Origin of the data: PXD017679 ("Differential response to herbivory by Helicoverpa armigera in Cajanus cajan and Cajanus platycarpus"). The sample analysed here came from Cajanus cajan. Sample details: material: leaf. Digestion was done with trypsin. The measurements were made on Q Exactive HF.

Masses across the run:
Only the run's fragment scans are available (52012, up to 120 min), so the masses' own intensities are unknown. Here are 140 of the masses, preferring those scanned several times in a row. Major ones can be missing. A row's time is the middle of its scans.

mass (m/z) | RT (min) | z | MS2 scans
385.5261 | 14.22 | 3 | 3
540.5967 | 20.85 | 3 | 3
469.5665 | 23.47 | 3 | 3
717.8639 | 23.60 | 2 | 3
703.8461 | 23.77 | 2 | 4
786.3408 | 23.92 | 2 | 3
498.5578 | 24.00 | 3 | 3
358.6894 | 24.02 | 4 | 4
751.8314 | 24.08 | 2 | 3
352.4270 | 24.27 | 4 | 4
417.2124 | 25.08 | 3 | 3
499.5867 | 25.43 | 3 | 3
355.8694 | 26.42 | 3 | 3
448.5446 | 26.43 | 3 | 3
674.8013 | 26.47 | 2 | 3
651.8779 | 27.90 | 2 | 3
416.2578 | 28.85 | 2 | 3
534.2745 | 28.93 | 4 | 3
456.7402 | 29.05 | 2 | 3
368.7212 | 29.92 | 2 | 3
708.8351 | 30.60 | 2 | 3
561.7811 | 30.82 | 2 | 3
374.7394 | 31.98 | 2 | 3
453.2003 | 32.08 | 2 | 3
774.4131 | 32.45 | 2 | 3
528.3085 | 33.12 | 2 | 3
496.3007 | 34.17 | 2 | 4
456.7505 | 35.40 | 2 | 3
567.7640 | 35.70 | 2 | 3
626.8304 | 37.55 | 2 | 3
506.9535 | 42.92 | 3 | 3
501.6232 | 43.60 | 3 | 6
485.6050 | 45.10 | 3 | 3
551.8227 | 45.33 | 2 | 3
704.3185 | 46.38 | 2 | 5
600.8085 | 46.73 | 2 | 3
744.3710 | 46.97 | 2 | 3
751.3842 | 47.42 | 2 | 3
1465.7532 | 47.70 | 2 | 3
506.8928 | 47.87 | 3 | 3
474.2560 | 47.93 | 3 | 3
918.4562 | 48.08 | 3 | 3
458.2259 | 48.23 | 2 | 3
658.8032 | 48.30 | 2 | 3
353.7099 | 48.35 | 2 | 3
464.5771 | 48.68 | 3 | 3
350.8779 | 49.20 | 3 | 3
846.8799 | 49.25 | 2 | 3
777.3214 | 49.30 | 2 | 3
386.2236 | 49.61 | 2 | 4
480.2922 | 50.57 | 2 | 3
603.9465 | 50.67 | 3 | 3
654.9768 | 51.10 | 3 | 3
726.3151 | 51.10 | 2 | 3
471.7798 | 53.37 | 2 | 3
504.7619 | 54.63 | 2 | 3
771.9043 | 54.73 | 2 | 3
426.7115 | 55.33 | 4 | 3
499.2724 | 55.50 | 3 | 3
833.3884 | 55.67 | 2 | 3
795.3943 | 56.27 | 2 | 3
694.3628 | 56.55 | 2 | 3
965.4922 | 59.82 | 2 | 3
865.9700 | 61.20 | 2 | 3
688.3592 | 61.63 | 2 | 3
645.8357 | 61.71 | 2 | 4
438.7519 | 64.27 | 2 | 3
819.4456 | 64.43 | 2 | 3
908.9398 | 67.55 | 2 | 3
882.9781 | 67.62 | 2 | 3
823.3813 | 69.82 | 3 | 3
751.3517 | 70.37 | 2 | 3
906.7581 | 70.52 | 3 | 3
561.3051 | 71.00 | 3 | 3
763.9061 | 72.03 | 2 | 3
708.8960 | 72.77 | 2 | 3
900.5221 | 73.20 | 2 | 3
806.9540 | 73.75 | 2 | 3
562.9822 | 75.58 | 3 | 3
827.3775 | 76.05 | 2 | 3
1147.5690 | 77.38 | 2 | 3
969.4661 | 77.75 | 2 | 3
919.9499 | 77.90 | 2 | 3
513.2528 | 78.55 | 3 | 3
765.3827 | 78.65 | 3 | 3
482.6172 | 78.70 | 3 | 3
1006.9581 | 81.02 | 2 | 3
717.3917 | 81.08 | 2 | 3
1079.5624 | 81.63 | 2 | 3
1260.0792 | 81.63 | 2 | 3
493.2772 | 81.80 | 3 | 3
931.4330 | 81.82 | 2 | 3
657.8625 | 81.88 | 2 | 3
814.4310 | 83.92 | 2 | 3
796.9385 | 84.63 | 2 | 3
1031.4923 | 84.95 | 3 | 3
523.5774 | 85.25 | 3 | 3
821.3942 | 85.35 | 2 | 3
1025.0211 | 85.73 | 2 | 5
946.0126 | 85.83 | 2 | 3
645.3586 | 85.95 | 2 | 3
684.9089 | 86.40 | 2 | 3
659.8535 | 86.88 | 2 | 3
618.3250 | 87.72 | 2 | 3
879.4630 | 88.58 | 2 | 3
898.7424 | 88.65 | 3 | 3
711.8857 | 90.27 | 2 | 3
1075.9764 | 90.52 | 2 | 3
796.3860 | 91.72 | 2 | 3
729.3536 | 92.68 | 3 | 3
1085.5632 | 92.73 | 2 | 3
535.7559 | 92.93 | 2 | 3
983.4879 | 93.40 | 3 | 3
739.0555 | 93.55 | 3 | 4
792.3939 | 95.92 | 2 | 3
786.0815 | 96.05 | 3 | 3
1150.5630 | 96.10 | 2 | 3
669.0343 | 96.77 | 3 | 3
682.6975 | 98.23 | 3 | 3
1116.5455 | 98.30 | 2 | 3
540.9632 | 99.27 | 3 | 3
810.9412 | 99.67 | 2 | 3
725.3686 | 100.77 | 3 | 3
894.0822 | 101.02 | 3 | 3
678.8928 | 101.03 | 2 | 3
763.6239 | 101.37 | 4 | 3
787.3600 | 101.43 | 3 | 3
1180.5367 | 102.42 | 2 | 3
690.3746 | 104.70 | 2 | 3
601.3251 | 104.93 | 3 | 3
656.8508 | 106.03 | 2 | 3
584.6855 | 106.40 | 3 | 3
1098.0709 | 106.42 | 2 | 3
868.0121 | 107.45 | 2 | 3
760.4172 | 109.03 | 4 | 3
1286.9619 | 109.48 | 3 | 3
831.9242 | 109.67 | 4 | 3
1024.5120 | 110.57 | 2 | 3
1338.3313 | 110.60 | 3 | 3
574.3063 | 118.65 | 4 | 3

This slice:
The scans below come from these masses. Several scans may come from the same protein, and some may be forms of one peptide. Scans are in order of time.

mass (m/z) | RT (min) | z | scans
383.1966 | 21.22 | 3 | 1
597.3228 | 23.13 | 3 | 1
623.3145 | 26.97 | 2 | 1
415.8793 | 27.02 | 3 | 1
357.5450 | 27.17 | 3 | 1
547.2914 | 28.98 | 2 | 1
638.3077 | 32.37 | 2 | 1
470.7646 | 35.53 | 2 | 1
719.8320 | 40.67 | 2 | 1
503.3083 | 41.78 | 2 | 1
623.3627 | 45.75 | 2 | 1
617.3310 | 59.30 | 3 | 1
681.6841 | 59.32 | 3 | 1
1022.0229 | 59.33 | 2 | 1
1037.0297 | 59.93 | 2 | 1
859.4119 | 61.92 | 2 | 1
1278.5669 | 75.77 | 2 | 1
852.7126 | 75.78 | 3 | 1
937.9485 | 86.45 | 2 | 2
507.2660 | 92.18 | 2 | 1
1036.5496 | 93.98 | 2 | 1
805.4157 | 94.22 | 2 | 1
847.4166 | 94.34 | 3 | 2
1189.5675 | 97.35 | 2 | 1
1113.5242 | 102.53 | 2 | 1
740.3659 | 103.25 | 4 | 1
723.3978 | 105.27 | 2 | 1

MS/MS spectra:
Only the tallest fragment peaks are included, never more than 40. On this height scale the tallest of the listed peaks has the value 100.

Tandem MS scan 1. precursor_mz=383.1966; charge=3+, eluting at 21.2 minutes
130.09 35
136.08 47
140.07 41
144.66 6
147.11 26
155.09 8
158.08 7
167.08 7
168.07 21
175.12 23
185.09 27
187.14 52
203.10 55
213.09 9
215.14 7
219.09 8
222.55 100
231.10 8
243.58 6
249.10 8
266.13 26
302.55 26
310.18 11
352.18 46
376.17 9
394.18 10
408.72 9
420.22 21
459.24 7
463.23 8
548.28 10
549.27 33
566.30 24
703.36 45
Likeliest peptide: TETLHQQYK [very strong, 99%]
Source protein: Vacuolar-processing enzyme (KK1_023041, A0A151T0P6)
Ions assigned: 130.09 (y1-NH3); 136.08 (immonium Y); 147.11 (y1); 187.14 (TL-CO internal); 203.10 (a2); 213.09 (b2-H2O); 215.14 (TL internal); 231.10 (b2); 266.13 (HQ internal); 310.18 (y2); 352.18 (y5²⁺); 394.18 (HQQ internal); 408.72 (y6²⁺); 420.22 (y3-H2O); 459.24 (y7²⁺); 548.28 (y4-H2O); 549.27 (y4-NH3); 566.30 (y4); 703.36 (y5)

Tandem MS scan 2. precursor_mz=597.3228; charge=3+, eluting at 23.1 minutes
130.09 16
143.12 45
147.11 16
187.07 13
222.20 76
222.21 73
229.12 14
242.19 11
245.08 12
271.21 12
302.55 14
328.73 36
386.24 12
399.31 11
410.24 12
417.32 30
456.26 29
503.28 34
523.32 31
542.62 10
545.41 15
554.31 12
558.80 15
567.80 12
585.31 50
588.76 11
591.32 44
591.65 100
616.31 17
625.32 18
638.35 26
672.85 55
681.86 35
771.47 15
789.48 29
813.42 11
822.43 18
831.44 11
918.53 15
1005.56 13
Likeliest peptide: no reliable match

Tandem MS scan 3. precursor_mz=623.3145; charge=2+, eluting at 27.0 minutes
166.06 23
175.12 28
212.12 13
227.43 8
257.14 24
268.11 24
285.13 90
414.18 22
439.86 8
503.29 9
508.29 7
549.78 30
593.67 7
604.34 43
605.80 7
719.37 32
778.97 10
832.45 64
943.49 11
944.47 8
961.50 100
Likeliest peptide: FHELDTEAKR [very strong, 99%]
Source protein: 1-aminocyclopropane-1-carboxylate oxidase isogeny 1 (KK1_015467, A0A151SYZ3)
Ions assigned: 175.12 (y1); 257.14 (a2); 285.13 (b2); 414.18 (b3); 503.29 (y4); 549.78 (y9²⁺); 604.34 (y5); 719.37 (y6); 832.45 (y7); 943.49 (y8-H2O); 944.47 (y8-NH3); 961.50 (y8)

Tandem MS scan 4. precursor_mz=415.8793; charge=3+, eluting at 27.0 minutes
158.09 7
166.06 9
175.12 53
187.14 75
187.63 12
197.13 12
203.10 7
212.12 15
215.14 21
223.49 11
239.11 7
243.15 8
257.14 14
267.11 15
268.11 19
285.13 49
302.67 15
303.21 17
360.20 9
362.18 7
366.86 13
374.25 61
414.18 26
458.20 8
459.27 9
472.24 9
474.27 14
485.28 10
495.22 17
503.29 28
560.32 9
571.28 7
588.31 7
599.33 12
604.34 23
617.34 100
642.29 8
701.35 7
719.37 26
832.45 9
Same neutral mass as scan 3, in a different charge state and at about the same time. Shared peaks include scan 3's b2, b3, y1, y4, y5, y6 and y7.
Likeliest peptide: FHELDTEAKR [very strong, 99%]
Source protein: 1-aminocyclopropane-1-carboxylate oxidase isogeny 1 (KK1_015467, A0A151SYZ3)
Ions assigned: 158.09 (y1-NH3); 175.12 (y1); 187.63 (y3²⁺); 239.11 (HE-CO internal); 243.15 (y4-H2O²⁺); 257.14 (a2); 267.11 (HE internal); 285.13 (b2); 302.67 (y5²⁺); 303.21 (y2); 366.86 (y9³⁺); 374.25 (y3); 414.18 (b3); 472.24 (y8-H2O²⁺); 485.28 (y4-H2O); 495.22 (HELD internal); 503.29 (y4); 604.34 (y5); 642.29 (b5); 701.35 (y6-H2O); 719.37 (y6); 832.45 (y7)
Probable second peptide in the scan: TIGTVGAGR/2 at m/z 416.24, with 215.14 (b2); 360.20 (y4); 459.27 (y5); 560.32 (y6); 617.34 (y7)

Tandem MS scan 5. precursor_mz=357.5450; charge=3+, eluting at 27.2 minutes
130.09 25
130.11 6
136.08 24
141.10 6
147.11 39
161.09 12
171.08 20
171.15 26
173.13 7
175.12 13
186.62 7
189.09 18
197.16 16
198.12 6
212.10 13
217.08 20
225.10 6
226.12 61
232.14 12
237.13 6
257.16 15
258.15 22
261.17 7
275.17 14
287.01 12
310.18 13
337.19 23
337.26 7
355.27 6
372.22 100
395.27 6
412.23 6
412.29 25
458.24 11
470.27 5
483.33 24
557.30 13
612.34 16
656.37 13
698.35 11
Likeliest peptide: KLIGATDPQK [very strong, 99%]
Source protein: Nucleoside diphosphate kinase (KK1_014117, A0A151SVA4)
Ions assigned: 130.09 (y1-NH3); 147.11 (y1); 186.62 (y3²⁺); 189.09 (TD-CO internal); 198.12 (PQ-CO internal); 217.08 (TD internal); 226.12 (PQ internal); 257.16 (y2-H2O); 258.15 (y2-NH3); 275.17 (y2); 337.26 (b3-H2O); 355.27 (b3); 372.22 (y3); 395.27 (b4-NH3); 412.29 (b4); 483.33 (b5); 698.35 (y7-H2O)

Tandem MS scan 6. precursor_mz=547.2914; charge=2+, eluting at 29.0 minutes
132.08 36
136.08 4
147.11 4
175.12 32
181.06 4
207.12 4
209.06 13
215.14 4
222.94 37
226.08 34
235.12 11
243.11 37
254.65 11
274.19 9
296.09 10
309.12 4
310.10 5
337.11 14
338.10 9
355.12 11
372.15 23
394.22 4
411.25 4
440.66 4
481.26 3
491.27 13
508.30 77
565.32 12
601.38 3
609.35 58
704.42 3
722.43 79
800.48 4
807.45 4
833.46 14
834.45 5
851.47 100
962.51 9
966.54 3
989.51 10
Likeliest peptide: NQEITPHVR [very strong, 99%]
Source protein: NAD(P)H-quinone oxidoreductase subunit 2, chloroplastic (ndhB, A0A1S5RW51)
Ions assigned: 175.12 (y1); 207.12 (PH-CO internal); 215.14 (IT internal); 226.08 (b2-NH3); 235.12 (PH internal); 243.11 (b2); 254.65 (y4²⁺); 274.19 (y2); 355.12 (b3-NH3); 372.15 (b3); 394.22 (y3-NH3); 411.25 (y3); 481.26 (y8-H2O²⁺); 491.27 (y4-NH3); 508.30 (y4); 609.35 (y5); 704.42 (y6-H2O); 722.43 (y6); 833.46 (y7-H2O); 834.45 (y7-NH3); 851.47 (y7); 962.51 (y8-NH3)

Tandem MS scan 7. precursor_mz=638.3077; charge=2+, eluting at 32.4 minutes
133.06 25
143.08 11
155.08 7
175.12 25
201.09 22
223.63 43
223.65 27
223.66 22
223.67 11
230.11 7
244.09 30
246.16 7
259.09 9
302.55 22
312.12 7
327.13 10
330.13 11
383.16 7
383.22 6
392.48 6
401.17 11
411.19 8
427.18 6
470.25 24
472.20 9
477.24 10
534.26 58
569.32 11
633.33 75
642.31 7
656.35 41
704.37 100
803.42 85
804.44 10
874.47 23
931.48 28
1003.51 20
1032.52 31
Likeliest peptide: DQTQFSVSHAR [very strong, 99%]
Source protein: Catabolite repression protein creC (KK1_006752, A0A151U497)
Ions assigned: 175.12 (y1); 244.09 (b2); 246.16 (y2); 327.13 (b3-H2O); 383.22 (y3); 470.25 (y4); 569.32 (y5); 656.35 (y6); 803.42 (y7); 931.48 (y8); 1032.52 (y9)

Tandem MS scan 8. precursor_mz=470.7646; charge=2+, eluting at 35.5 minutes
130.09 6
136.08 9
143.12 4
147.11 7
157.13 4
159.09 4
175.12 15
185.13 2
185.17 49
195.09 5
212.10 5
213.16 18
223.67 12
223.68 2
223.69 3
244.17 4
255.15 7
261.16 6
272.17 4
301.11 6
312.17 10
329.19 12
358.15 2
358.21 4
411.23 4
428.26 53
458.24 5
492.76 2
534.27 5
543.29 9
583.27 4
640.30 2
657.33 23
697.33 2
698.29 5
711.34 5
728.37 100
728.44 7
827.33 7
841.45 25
Likeliest peptide: VLANDVGPR [very strong, 99%]
Source protein: 1-aminocyclopropane-1-carboxylate oxidase isogeny 1 (KK1_015467, A0A151SYZ3)
Ions assigned: 157.13 (LA-CO internal); 175.12 (y1); 185.13 (LA internal); 185.17 (a2); 213.16 (b2); 255.15 (y2-NH3); 272.17 (y2); 301.11 (AND internal); 312.17 (y3-NH3); 329.19 (y3); 411.23 (y4-NH3); 428.26 (y4); 543.29 (y5); 640.30 (y6-NH3); 657.33 (y6); 711.34 (y7-NH3); 728.37 (y7); 841.45 (y8)

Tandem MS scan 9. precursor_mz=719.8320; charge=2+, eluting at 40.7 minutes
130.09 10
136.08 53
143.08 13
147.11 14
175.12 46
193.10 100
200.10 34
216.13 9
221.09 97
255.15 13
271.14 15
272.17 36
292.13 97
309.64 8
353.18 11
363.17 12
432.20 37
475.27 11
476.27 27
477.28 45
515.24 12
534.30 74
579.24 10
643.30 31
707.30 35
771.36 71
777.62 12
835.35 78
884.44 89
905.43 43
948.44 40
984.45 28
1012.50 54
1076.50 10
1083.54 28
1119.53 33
Likeliest peptide: GYAAQLQQM[+15.9949]C[+57.0215]PR [very strong, 99%]
Source protein: Peroxidase (KK1_001416, A0A151SKC1)
Ions assigned: 136.08 (immonium Y); 143.08 (AA internal); 175.12 (y1); 193.10 (a2); 200.10 (AQ internal); 221.09 (b2); 255.15 (y2-NH3); 271.14 (AAQ internal); 272.17 (y2); 292.13 (b3); 363.17 (b4); 432.20 (y3); 515.24 (y4-CH4SO); 579.24 (y4); 643.30 (y5-CH4SO); 707.30 (y5); 771.36 (y6-CH4SO); 835.35 (y6); 884.44 (y7-CH4SO); 948.44 (y7); 1012.50 (y8-CH4SO); 1076.50 (y8); 1083.54 (y9-CH4SO)

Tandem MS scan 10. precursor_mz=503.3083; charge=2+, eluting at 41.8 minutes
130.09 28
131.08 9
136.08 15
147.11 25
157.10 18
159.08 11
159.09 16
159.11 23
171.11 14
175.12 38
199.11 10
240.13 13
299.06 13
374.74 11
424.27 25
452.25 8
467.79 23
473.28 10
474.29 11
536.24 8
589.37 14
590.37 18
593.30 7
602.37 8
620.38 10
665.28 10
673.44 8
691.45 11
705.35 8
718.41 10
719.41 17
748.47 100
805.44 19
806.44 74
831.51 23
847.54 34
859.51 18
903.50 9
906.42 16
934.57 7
Likeliest peptide: not identified

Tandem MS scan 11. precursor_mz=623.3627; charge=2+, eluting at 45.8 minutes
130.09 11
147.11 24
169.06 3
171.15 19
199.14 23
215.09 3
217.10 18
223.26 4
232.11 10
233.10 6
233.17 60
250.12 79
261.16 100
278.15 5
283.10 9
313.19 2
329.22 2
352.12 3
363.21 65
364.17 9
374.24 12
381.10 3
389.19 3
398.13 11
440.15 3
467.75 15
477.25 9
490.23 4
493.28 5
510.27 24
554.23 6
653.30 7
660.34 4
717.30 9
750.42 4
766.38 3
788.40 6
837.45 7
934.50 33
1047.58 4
Likeliest peptide: VVIPSKEFAQK [very strong, 99%]
Source protein: Nucleoside diphosphate kinase (KK1_014117, A0A151SVA4)
Ions assigned: 130.09 (y1-NH3); 147.11 (y1); 171.15 (a2); 199.14 (b2); 313.19 (PSK internal); 467.75 (y8²⁺); 493.28 (y4); 660.34 (PSKEFA internal); 750.42 (y6); 837.45 (y7); 934.50 (y8); 1047.58 (y9)

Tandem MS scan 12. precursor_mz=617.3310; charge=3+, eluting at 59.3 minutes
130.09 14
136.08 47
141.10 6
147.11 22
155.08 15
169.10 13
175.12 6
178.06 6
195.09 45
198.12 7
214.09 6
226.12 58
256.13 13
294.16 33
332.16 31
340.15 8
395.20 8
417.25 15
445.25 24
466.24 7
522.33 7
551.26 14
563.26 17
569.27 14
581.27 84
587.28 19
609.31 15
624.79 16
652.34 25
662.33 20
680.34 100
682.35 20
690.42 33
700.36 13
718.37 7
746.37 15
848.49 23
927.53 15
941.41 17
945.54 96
Likeliest peptide: GHVTADVPQPGTPAYIVK [very strong, 99%]
Source protein: SNU114 homolog (KK1_003630, A0A151SRJ2)
Ions assigned: 130.09 (y1-NH3); 136.08 (immonium Y); 141.10 (PA-CO internal); 147.11 (y1); 155.08 (PG internal); 169.10 (PA internal); 195.09 (b2); 198.12 (PQ-CO internal); 226.12 (PQ internal); 256.13 (PGT internal); 294.16 (b3); 332.16 (PAY internal); 395.20 (b4); 445.25 (PAYI internal); 466.24 (b5); 522.33 (y4); 563.26 (b6-H2O); 581.27 (b6); 587.28 (PGTPAY internal); 652.34 (a7); 662.33 (b7-H2O); 680.34 (b7); 690.42 (y6); 746.37 (b15²⁺); 848.49 (y8); 927.53 (y9-H2O); 945.54 (y9)

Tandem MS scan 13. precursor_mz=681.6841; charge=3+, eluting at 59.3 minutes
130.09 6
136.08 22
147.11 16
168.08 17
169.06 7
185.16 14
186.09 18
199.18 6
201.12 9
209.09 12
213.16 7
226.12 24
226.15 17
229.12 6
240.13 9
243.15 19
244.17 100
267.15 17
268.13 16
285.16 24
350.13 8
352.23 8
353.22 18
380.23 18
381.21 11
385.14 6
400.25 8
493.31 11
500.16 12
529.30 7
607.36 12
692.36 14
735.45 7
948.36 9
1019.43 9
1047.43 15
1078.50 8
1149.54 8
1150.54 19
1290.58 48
Likeliest peptide: QGVIINKPDGDDVYEGVPK [very strong, 99%]
Source protein: Vacuolar-processing enzyme (KK1_023041, A0A151T0P6)
Ions assigned: 130.09 (y1-NH3); 136.08 (immonium Y); 147.11 (y1); 168.08 (b2-H2O); 169.06 (b2-NH3); 185.16 (VI-CO internal); 186.09 (b2); 213.16 (VI internal); 226.15 (y2-H2O); 243.15 (NK internal); 244.17 (y2); 267.15 (b3-H2O); 268.13 (b3-NH3); 285.16 (b3); 350.13 (YEG internal); 380.23 (b4-H2O); 381.21 (b4-NH3); 385.14 (PDGD internal); 400.25 (y4); 493.31 (b5-H2O); 500.16 (PDGDD internal); 529.30 (y5); 607.36 (b6-H2O); 692.36 (y6); 735.45 (b7-H2O); 1078.50 (y10); 1290.58 (y12)

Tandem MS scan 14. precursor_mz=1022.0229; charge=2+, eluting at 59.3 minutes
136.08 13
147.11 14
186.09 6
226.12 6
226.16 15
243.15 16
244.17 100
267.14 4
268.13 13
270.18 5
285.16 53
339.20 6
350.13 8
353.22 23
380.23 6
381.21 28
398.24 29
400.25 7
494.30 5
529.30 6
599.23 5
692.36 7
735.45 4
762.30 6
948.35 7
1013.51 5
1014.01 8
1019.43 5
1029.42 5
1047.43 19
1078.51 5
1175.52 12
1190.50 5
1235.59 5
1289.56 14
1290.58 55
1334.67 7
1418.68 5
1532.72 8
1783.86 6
The same neutral mass as scan 13, at another charge and at about the same time. Shared peaks include scan 13's b3, y1, y2, y4, y5, y6, y10 and y12.
Likeliest peptide: QGVIINKPDGDDVYEGVPK [very strong, 99%]
Source protein: Vacuolar-processing enzyme (KK1_023041, A0A151T0P6)
Ions assigned: 136.08 (immonium Y); 147.11 (y1); 186.09 (b2); 226.16 (y2-H2O); 243.15 (NK internal); 244.17 (y2); 267.14 (b3-H2O); 268.13 (b3-NH3); 270.18 (GVI internal); 285.16 (b3); 350.13 (YEG internal); 380.23 (b4-H2O); 381.21 (b4-NH3); 398.24 (b4); 400.25 (y4); 494.30 (b5-NH3); 529.30 (y5); 599.23 (PDGDDV internal); 692.36 (y6); 735.45 (b7-H2O); 1013.51 (precursor-NH3²⁺); 1014.01 (precursor-NH3²⁺ 13C); 1078.51 (y10); 1175.52 (y11-H2O); 1235.59 (b12-NH3); 1290.58 (y12); 1334.67 (b13-NH3); 1418.68 (y13); 1532.72 (y14)

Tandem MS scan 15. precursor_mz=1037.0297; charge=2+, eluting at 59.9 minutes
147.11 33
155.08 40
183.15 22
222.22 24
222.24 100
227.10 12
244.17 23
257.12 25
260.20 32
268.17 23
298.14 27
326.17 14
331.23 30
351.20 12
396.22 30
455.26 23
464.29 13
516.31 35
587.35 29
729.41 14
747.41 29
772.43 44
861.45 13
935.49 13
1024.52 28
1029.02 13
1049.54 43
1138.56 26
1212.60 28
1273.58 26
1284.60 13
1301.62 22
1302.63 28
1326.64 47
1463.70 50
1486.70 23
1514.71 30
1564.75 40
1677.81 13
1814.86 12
Likeliest peptide: GPIQLTHNYNYGQAGQALK [very strong, 99%]
Source protein: chitinase (KK1_039660, A0A151R8U8)
Ions assigned: 147.11 (y1); 155.08 (b2); 257.12 (GQA internal); 260.20 (y2); 268.17 (b3); 331.23 (y3); 396.22 (b4); 516.31 (y5); 587.35 (y6); 729.41 (b7-H2O); 747.41 (b7); 772.43 (y8); 861.45 (b8); 935.49 (y9); 1024.52 (b9); 1049.54 (y10); 1138.56 (b10); 1212.60 (y11); 1284.60 (b11-NH3); 1301.62 (b11); 1302.63 (b11 13C); 1326.64 (y12); 1463.70 (y13); 1486.70 (b13); 1564.75 (y14)

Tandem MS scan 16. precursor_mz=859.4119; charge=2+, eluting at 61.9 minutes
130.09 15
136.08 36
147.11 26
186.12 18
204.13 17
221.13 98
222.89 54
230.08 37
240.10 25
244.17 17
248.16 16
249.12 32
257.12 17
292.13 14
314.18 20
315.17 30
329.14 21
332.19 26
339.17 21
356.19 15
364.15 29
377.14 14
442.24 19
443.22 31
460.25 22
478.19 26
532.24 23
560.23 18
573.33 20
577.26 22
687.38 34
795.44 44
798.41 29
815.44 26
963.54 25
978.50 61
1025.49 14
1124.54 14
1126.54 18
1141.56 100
Likeliest peptide: TFDNVYYQNLQQGK [very strong, 99%]
Source protein: Peroxidase (KK1_001416, A0A151SKC1)
Ions assigned: 130.09 (y1-NH3); 136.08 (immonium Y); 147.11 (y1); 186.12 (y2-H2O); 204.13 (y2); 221.13 (a2); 230.08 (DN internal); 249.12 (b2); 257.12 (QQ internal); 292.13 (YQ internal); 314.18 (y3-H2O); 315.17 (y3-NH3); 329.14 (DNV internal); 332.19 (y3); 356.19 (QNL internal); 364.15 (b3); 377.14 (FDN internal); 442.24 (y4-H2O); 443.22 (y4-NH3); 460.25 (y4); 478.19 (b4); 560.23 (b5-NH3); 573.33 (y5); 577.26 (b5); 687.38 (y6); 798.41 (y7-NH3); 815.44 (y7); 978.50 (y8); 1124.54 (y9-NH3); 1141.56 (y9)

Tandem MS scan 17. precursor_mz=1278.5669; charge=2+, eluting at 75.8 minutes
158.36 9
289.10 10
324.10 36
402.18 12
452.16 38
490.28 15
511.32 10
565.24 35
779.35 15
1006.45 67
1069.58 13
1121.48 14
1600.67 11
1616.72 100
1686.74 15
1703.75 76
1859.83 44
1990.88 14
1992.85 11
Likeliest peptide: YC[+57.0215]QLMGVSPGNNLDC[+57.0215]NNQRPFA at M+1 [strong, 90%]
Source protein: chitinase (KK1_039660, A0A151R8U8)
Ions assigned: 289.10 (C[+57.0215]Q internal); 324.10 (b2); 402.18 (C[+57.0215]QL internal); 452.16 (b3); 490.28 (y4); 565.24 (b4); 1006.45 (y8); 1121.48 (y9); 1616.72 (y14); 1686.74 (y15-NH3); 1703.75 (y15); 1859.83 (y17); 1990.88 (y18)

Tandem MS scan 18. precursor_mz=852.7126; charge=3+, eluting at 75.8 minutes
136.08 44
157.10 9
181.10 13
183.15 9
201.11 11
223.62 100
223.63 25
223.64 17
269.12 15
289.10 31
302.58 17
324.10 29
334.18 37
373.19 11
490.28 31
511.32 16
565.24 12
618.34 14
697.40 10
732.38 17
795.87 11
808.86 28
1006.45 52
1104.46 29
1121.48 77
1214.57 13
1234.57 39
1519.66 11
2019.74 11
Likeliest peptide: YC[+57.0215]QLMGVSPGNNLDC[+57.0215]NNQRPFA at M+1 [very strong, 99%]
Source protein: chitinase (KK1_039660, A0A151R8U8)
Ions assigned: 136.08 (immonium Y); 157.10 (GV internal); 269.12 (PGN internal); 289.10 (C[+57.0215]Q internal); 324.10 (b2); 334.18 (y3); 373.19 (QLM internal); 490.28 (y4); 565.24 (b4); 618.34 (y5); 732.38 (y6); 808.86 (y14²⁺); 1006.45 (y8); 1104.46 (y9-NH3); 1121.48 (y9); 1234.57 (y10); 1519.66 (y13)

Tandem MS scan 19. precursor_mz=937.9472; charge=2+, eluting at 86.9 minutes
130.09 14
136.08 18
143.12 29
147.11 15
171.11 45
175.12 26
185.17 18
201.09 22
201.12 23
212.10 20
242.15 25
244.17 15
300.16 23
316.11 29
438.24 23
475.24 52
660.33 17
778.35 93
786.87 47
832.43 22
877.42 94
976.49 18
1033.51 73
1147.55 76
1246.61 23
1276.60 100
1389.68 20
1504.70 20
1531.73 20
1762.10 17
Likeliest peptide: GLAEDIENGVVSTDWNR [very strong, 99%]
Source protein: SNU114 homolog (KK1_003630, A0A151SRJ2)
Ions assigned: 143.12 (a2); 171.11 (b2); 175.12 (y1); 201.09 (AE internal); 242.15 (b3); 316.11 (AED internal); 475.24 (y3); 778.35 (y6); 877.42 (y7); 976.49 (y8); 1033.51 (y9); 1147.55 (y10); 1276.60 (y11); 1389.68 (y12); 1504.70 (y13)

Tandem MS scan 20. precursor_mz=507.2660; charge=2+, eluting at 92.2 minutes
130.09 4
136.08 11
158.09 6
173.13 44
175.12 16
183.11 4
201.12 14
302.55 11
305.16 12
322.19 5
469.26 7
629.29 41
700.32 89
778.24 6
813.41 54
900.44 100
Likeliest peptide: ISIAC[+57.0215]FFR [very strong, 99%]
Source protein: 1-aminocyclopropane-1-carboxylate oxidase isogeny 1 (KK1_015467, A0A151SYZ3)
Ions assigned: 158.09 (y1-NH3); 173.13 (a2); 175.12 (y1); 183.11 (b2-H2O); 201.12 (b2); 305.16 (y2-NH3); 322.19 (y2); 469.26 (y3); 629.29 (y4); 700.32 (y5); 813.41 (y6); 900.44 (y7)

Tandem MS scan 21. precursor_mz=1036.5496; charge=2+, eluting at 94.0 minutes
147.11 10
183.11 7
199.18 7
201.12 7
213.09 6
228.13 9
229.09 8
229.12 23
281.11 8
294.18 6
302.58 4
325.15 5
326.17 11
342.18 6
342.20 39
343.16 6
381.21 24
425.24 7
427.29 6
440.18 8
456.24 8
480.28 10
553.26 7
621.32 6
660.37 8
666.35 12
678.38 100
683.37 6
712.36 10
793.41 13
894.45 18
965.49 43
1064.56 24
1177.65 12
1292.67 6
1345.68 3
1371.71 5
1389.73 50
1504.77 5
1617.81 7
Likeliest peptide: LDLINNPDLVATDPTVSFK [very strong, 99%]
Source protein: chitinase (KK1_039660, A0A151R8U8)
Ions assigned: 147.11 (y1); 201.12 (a2); 213.09 (PD internal); 228.13 (IN internal); 229.09 (NN internal); 229.12 (b2); 294.18 (y2); 326.17 (PDL internal); 342.18 (INN internal); 342.20 (b3); 381.21 (y3); 425.24 (PDLV internal); 456.24 (DLIN internal); 480.28 (y4); 660.37 (y6-H2O); 666.35 (b6-NH3); 678.38 (y6); 683.37 (b6); 793.41 (y7); 894.45 (y8); 965.49 (y9); 1064.56 (y10); 1177.65 (y11); 1292.67 (y12); 1371.71 (y13-H2O); 1389.73 (y13); 1617.81 (y15)

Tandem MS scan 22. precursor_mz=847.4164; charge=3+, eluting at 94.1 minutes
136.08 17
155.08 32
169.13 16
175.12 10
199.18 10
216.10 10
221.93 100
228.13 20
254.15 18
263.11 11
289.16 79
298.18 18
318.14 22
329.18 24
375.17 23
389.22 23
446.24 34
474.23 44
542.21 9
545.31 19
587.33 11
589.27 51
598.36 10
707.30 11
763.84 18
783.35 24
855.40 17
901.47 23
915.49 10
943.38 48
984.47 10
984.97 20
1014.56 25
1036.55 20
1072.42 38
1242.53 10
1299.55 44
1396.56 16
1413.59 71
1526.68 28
Likeliest peptide: VPGYGVITNIINGGLEC[+57.0215]GHGQDNR [very strong, 99%]
Source protein: chitinase (KK1_039660, A0A151R8U8)
Ions assigned: 136.08 (immonium Y); 155.08 (PG internal); 169.13 (a2); 175.12 (y1); 216.10 (TN internal); 228.13 (NI internal); 254.15 (b3); 289.16 (y2); 318.14 (PGY internal); 329.18 (ITN internal); 375.17 (PGYG internal); 446.24 (a5); 474.23 (b5); 589.27 (y5); 707.30 (y13²⁺); 763.84 (y14²⁺); 783.35 (y7); 901.47 (b9); 943.38 (y8); 984.47 (y18²⁺); 984.97 (y18²⁺ 13C); 1014.56 (b10); 1072.42 (y9); 1242.53 (y11); 1299.55 (y12); 1396.56 (y13-NH3); 1413.59 (y13); 1526.68 (y14)

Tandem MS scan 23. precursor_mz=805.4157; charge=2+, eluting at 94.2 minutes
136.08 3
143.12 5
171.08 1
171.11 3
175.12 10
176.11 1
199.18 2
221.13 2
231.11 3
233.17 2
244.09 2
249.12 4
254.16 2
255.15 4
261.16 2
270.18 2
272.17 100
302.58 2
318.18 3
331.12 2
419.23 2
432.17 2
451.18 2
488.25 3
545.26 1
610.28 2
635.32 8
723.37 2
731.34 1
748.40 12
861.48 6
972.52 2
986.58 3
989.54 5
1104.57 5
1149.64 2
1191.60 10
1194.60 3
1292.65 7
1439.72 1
Likeliest peptide: GLFTSDQILFTDPR [very strong, 99%]
Source protein: Peroxidase (KK1_001416, A0A151SKC1)
Ions assigned: 143.12 (a2); 171.11 (b2); 175.12 (y1); 221.13 (FT-CO internal); 231.11 (FT-H2O internal); 233.17 (LF-CO internal); 244.09 (DQ internal); 249.12 (FT internal); 254.16 (y2-H2O); 255.15 (y2-NH3); 261.16 (LF internal); 272.17 (y2); 318.18 (b3); 331.12 (SDQ internal); 419.23 (b4); 432.17 (TSDQ internal); 451.18 (FTSD internal); 488.25 (y4); 635.32 (y5); 731.34 (b7-H2O); 748.40 (y6); 861.48 (y7); 972.52 (y8-NH3); 989.54 (y8); 1104.57 (y9); 1191.60 (y10); 1292.65 (y11); 1439.72 (y12)
Probable second peptide in the scan: GVLFGTEALLNEYGK/2 at m/z 805.93, with 270.18 (b3); 610.28 (y5); 723.37 (y6); 1194.60 (y11)

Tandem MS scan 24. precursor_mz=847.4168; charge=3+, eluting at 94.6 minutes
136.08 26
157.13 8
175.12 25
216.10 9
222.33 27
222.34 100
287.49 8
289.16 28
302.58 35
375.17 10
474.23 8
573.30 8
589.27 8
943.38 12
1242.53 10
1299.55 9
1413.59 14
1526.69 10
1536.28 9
Same precursor as scan 22. The peaks in common include scan 22's y1, y2, y5, y8, y11, y12, y13 and y14.
Likeliest peptide: VPGYGVITNIINGGLEC[+57.0215]GHGQDNR [strong, 90%]
Source protein: chitinase (KK1_039660, A0A151R8U8)
Ions assigned: 136.08 (immonium Y); 175.12 (y1); 216.10 (TN internal); 289.16 (y2); 375.17 (PGYG internal); 474.23 (b5); 573.30 (b6); 589.27 (y5); 943.38 (y8); 1242.53 (y11); 1299.55 (y12); 1413.59 (y13); 1526.69 (y14)

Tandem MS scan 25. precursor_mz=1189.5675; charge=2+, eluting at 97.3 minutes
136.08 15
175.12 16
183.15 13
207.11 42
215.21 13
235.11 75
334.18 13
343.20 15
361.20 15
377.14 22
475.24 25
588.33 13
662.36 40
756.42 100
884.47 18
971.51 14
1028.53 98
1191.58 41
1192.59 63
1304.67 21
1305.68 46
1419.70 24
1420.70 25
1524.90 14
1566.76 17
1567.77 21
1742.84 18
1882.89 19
Likeliest peptide: SFVYNSNFDLYGSQPALNWR [very strong, 99%]
Source protein: 1-aminocyclopropane-1-carboxylate oxidase isogeny 1 (KK1_015467, A0A151SYZ3)
Ions assigned: 136.08 (immonium Y); 175.12 (y1); 207.11 (a2); 235.11 (b2); 334.18 (b3); 361.20 (y2); 377.14 (NFD internal); 475.24 (y3); 588.33 (y4); 756.42 (y6); 884.47 (y7); 971.51 (y8); 1028.53 (y9); 1191.58 (y10); 1304.67 (y11); 1419.70 (y12); 1420.70 (y12 13C); 1566.76 (y13); 1567.77 (y13 13C)

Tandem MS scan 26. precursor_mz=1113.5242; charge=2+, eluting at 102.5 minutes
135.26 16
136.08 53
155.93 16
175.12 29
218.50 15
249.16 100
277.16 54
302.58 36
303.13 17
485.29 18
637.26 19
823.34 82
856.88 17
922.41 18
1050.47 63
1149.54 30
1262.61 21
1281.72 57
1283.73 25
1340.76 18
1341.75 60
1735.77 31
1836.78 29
Likeliest peptide: YILTGGEDDLVQVWSMEDR [very strong, 99%]
Source protein: Catabolite repression protein creC (KK1_006752, A0A151U497)
Ions assigned: 136.08 (immonium Y); 175.12 (y1); 249.16 (a2); 277.16 (b2); 637.26 (y5); 823.34 (y6); 922.41 (y7); 1050.47 (y8); 1149.54 (y9); 1262.61 (y10); 1735.77 (y15)

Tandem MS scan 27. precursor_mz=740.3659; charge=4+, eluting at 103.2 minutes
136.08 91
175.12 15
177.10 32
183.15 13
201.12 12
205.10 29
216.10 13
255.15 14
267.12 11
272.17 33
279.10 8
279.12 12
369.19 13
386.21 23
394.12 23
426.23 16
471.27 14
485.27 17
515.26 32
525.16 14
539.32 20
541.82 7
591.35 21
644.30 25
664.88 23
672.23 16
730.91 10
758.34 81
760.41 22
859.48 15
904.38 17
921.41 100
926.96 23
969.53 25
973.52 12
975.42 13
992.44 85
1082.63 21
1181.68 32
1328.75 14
Likeliest peptide: KGGLKEENIIVFMYDDIAYNEENPR at M+1 [very strong, 99%]
Source protein: Vacuolar-processing enzyme (KK1_023041, A0A151T0P6)
Ions assigned: 136.08 (immonium Y); 175.12 (y1); 255.15 (y2-NH3); 272.17 (y2); 279.10 (YD internal); 279.12 (FM internal); 369.19 (y3-NH3); 386.21 (y3); 394.12 (YDD internal); 485.27 (b9²⁺); 515.26 (y4); 525.16 (MYDD internal); 541.82 (b10²⁺); 591.35 (b11²⁺); 644.30 (y5); 664.88 (b12²⁺); 758.34 (y6); 904.38 (y7-NH3); 921.41 (y7); 926.96 (b16²⁺); 969.53 (b9); 975.42 (y8-NH3); 992.44 (y8); 1082.63 (b10); 1181.68 (b11); 1328.75 (b12)

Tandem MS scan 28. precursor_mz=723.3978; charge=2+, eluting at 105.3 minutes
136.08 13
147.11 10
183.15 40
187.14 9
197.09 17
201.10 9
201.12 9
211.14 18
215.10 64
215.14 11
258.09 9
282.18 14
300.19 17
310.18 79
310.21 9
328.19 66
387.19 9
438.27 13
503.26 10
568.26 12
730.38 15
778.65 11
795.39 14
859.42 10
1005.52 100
Likeliest peptide: [+42.0106]-ATLLPIVQYEEK [strong, 95%]
Source protein: RNA helicase (KK1_025165, A0A151SE03)
Ions assigned: 136.08 (immonium Y); 147.11 (y1); 183.15 (LP-CO internal); 187.14 (TL-CO internal); 197.09 (b2-H2O); 211.14 (LP internal); 215.10 (b2); 215.14 (TL internal); 300.19 (a3); 310.18 (b3-H2O); 310.21 (PIV internal); 328.19 (b3); 387.19 (y3-H2O); 438.27 (PIVQ internal); 503.26 (y8²⁺); 568.26 (y4); 730.38 (PIVQYE internal); 795.39 (y6); 1005.52 (y8)

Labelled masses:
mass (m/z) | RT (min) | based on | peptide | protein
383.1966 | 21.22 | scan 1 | TETLHQQYK | Vacuolar-processing enzyme (A0A151T0P6)
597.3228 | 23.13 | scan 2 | unassigned | -
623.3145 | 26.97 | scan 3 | FHELDTEAKR | 1-aminocyclopropane-1-carboxylate oxidase isogeny 1 (A0A151SYZ3)
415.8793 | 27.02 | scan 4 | FHELDTEAKR | 1-aminocyclopropane-1-carboxylate oxidase isogeny 1 (A0A151SYZ3)
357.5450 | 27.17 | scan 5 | KLIGATDPQK | Nucleoside diphosphate kinase (A0A151SVA4)
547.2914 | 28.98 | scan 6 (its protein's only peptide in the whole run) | NQEITPHVR | ndhB (rests on one peptide)
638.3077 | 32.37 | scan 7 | DQTQFSVSHAR | Catabolite repression protein creC (A0A151U497)
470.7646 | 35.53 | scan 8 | VLANDVGPR | 1-aminocyclopropane-1-carboxylate oxidase isogeny 1 (A0A151SYZ3)
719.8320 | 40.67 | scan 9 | GYAAQLQQM[+15.9949]C[+57.0215]PR | Peroxidase (A0A151SKC1)
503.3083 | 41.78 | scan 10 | unassigned | -
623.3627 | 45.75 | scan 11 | VVIPSKEFAQK | Nucleoside diphosphate kinase (A0A151SVA4)
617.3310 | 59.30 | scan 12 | GHVTADVPQPGTPAYIVK | SNU114 homolog (A0A151SRJ2)
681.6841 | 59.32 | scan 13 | QGVIINKPDGDDVYEGVPK | Vacuolar-processing enzyme (A0A151T0P6)
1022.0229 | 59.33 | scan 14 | QGVIINKPDGDDVYEGVPK | Vacuolar-processing enzyme (A0A151T0P6)
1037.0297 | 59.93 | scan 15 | GPIQLTHNYNYGQAGQALK | chitinase (A0A151R8U8)
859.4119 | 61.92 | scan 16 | TFDNVYYQNLQQGK | Peroxidase (A0A151SKC1)
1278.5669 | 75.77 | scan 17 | YC[+57.0215]QLMGVSPGNNLDC[+57.0215]NNQRPFA at M+1 | chitinase (A0A151R8U8)
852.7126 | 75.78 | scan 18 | YC[+57.0215]QLMGVSPGNNLDC[+57.0215]NNQRPFA at M+1 | chitinase (A0A151R8U8)
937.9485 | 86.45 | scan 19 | GLAEDIENGVVSTDWNR | SNU114 homolog (A0A151SRJ2)
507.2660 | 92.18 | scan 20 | ISIAC[+57.0215]FFR | 1-aminocyclopropane-1-carboxylate oxidase isogeny 1 (A0A151SYZ3)
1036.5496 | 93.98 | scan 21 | LDLINNPDLVATDPTVSFK | chitinase (A0A151R8U8)
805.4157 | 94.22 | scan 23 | GLFTSDQILFTDPR | Peroxidase (A0A151SKC1)
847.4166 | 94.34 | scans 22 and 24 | VPGYGVITNIINGGLEC[+57.0215]GHGQDNR | chitinase (A0A151R8U8)
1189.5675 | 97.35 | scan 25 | SFVYNSNFDLYGSQPALNWR | 1-aminocyclopropane-1-carboxylate oxidase isogeny 1 (A0A151SYZ3)
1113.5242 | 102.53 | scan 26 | YILTGGEDDLVQVWSMEDR | Catabolite repression protein creC (A0A151U497)
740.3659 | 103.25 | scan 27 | KGGLKEENIIVFMYDDIAYNEENPR at M+1 | Vacuolar-processing enzyme (A0A151T0P6)
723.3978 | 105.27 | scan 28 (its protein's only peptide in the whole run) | [+42.0106]-ATLLPIVQYEEK | RNA helicase (A0A151SE03) (rests on one peptide)

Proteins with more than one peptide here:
- Scans 1, 13, 14 and 27: 3 peptides of Vacuolar-processing enzyme (KK1_023041, A0A151T0P6). These scans cover residues 73-116 and 271-279 of its 482 residues.
- Scans 3, 4, 8, 20 and 25: 4 peptides of 1-aminocyclopropane-1-carboxylate oxidase isogeny 1 (KK1_015467, A0A151SYZ3). These scans cover residues 8-17, 27-46 and 187-203 of its 256 residues.
- Scans 5 and 11: 2 peptides of Nucleoside diphosphate kinase (KK1_014117, A0A151SVA4). These scans cover residues 124-134 and 173-182 of its 237 residues.
- Scans 7 and 26: 2 peptides of Catabolite repression protein creC (KK1_006752, A0A151U497). These scans cover residues 284-294 and 364-382 of its 556 residues.
- Scans 9, 16 and 23: 3 peptides of Peroxidase (KK1_001416, A0A151SKC1). These scans cover residues 223-234 and 251-278 of its 324 residues.
- Scans 12 and 19: 2 peptides of SNU114 homolog (KK1_003630, A0A151SRJ2). These scans cover residues 667-683 and 827-844 of its 945 residues.
- Scans 15, 17, 18, 21, 22 and 24: 4 peptides of chitinase (KK1_039660, A0A151R8U8). These scans cover residues 153-190, 226-249 and 260-281 of its 281 residues.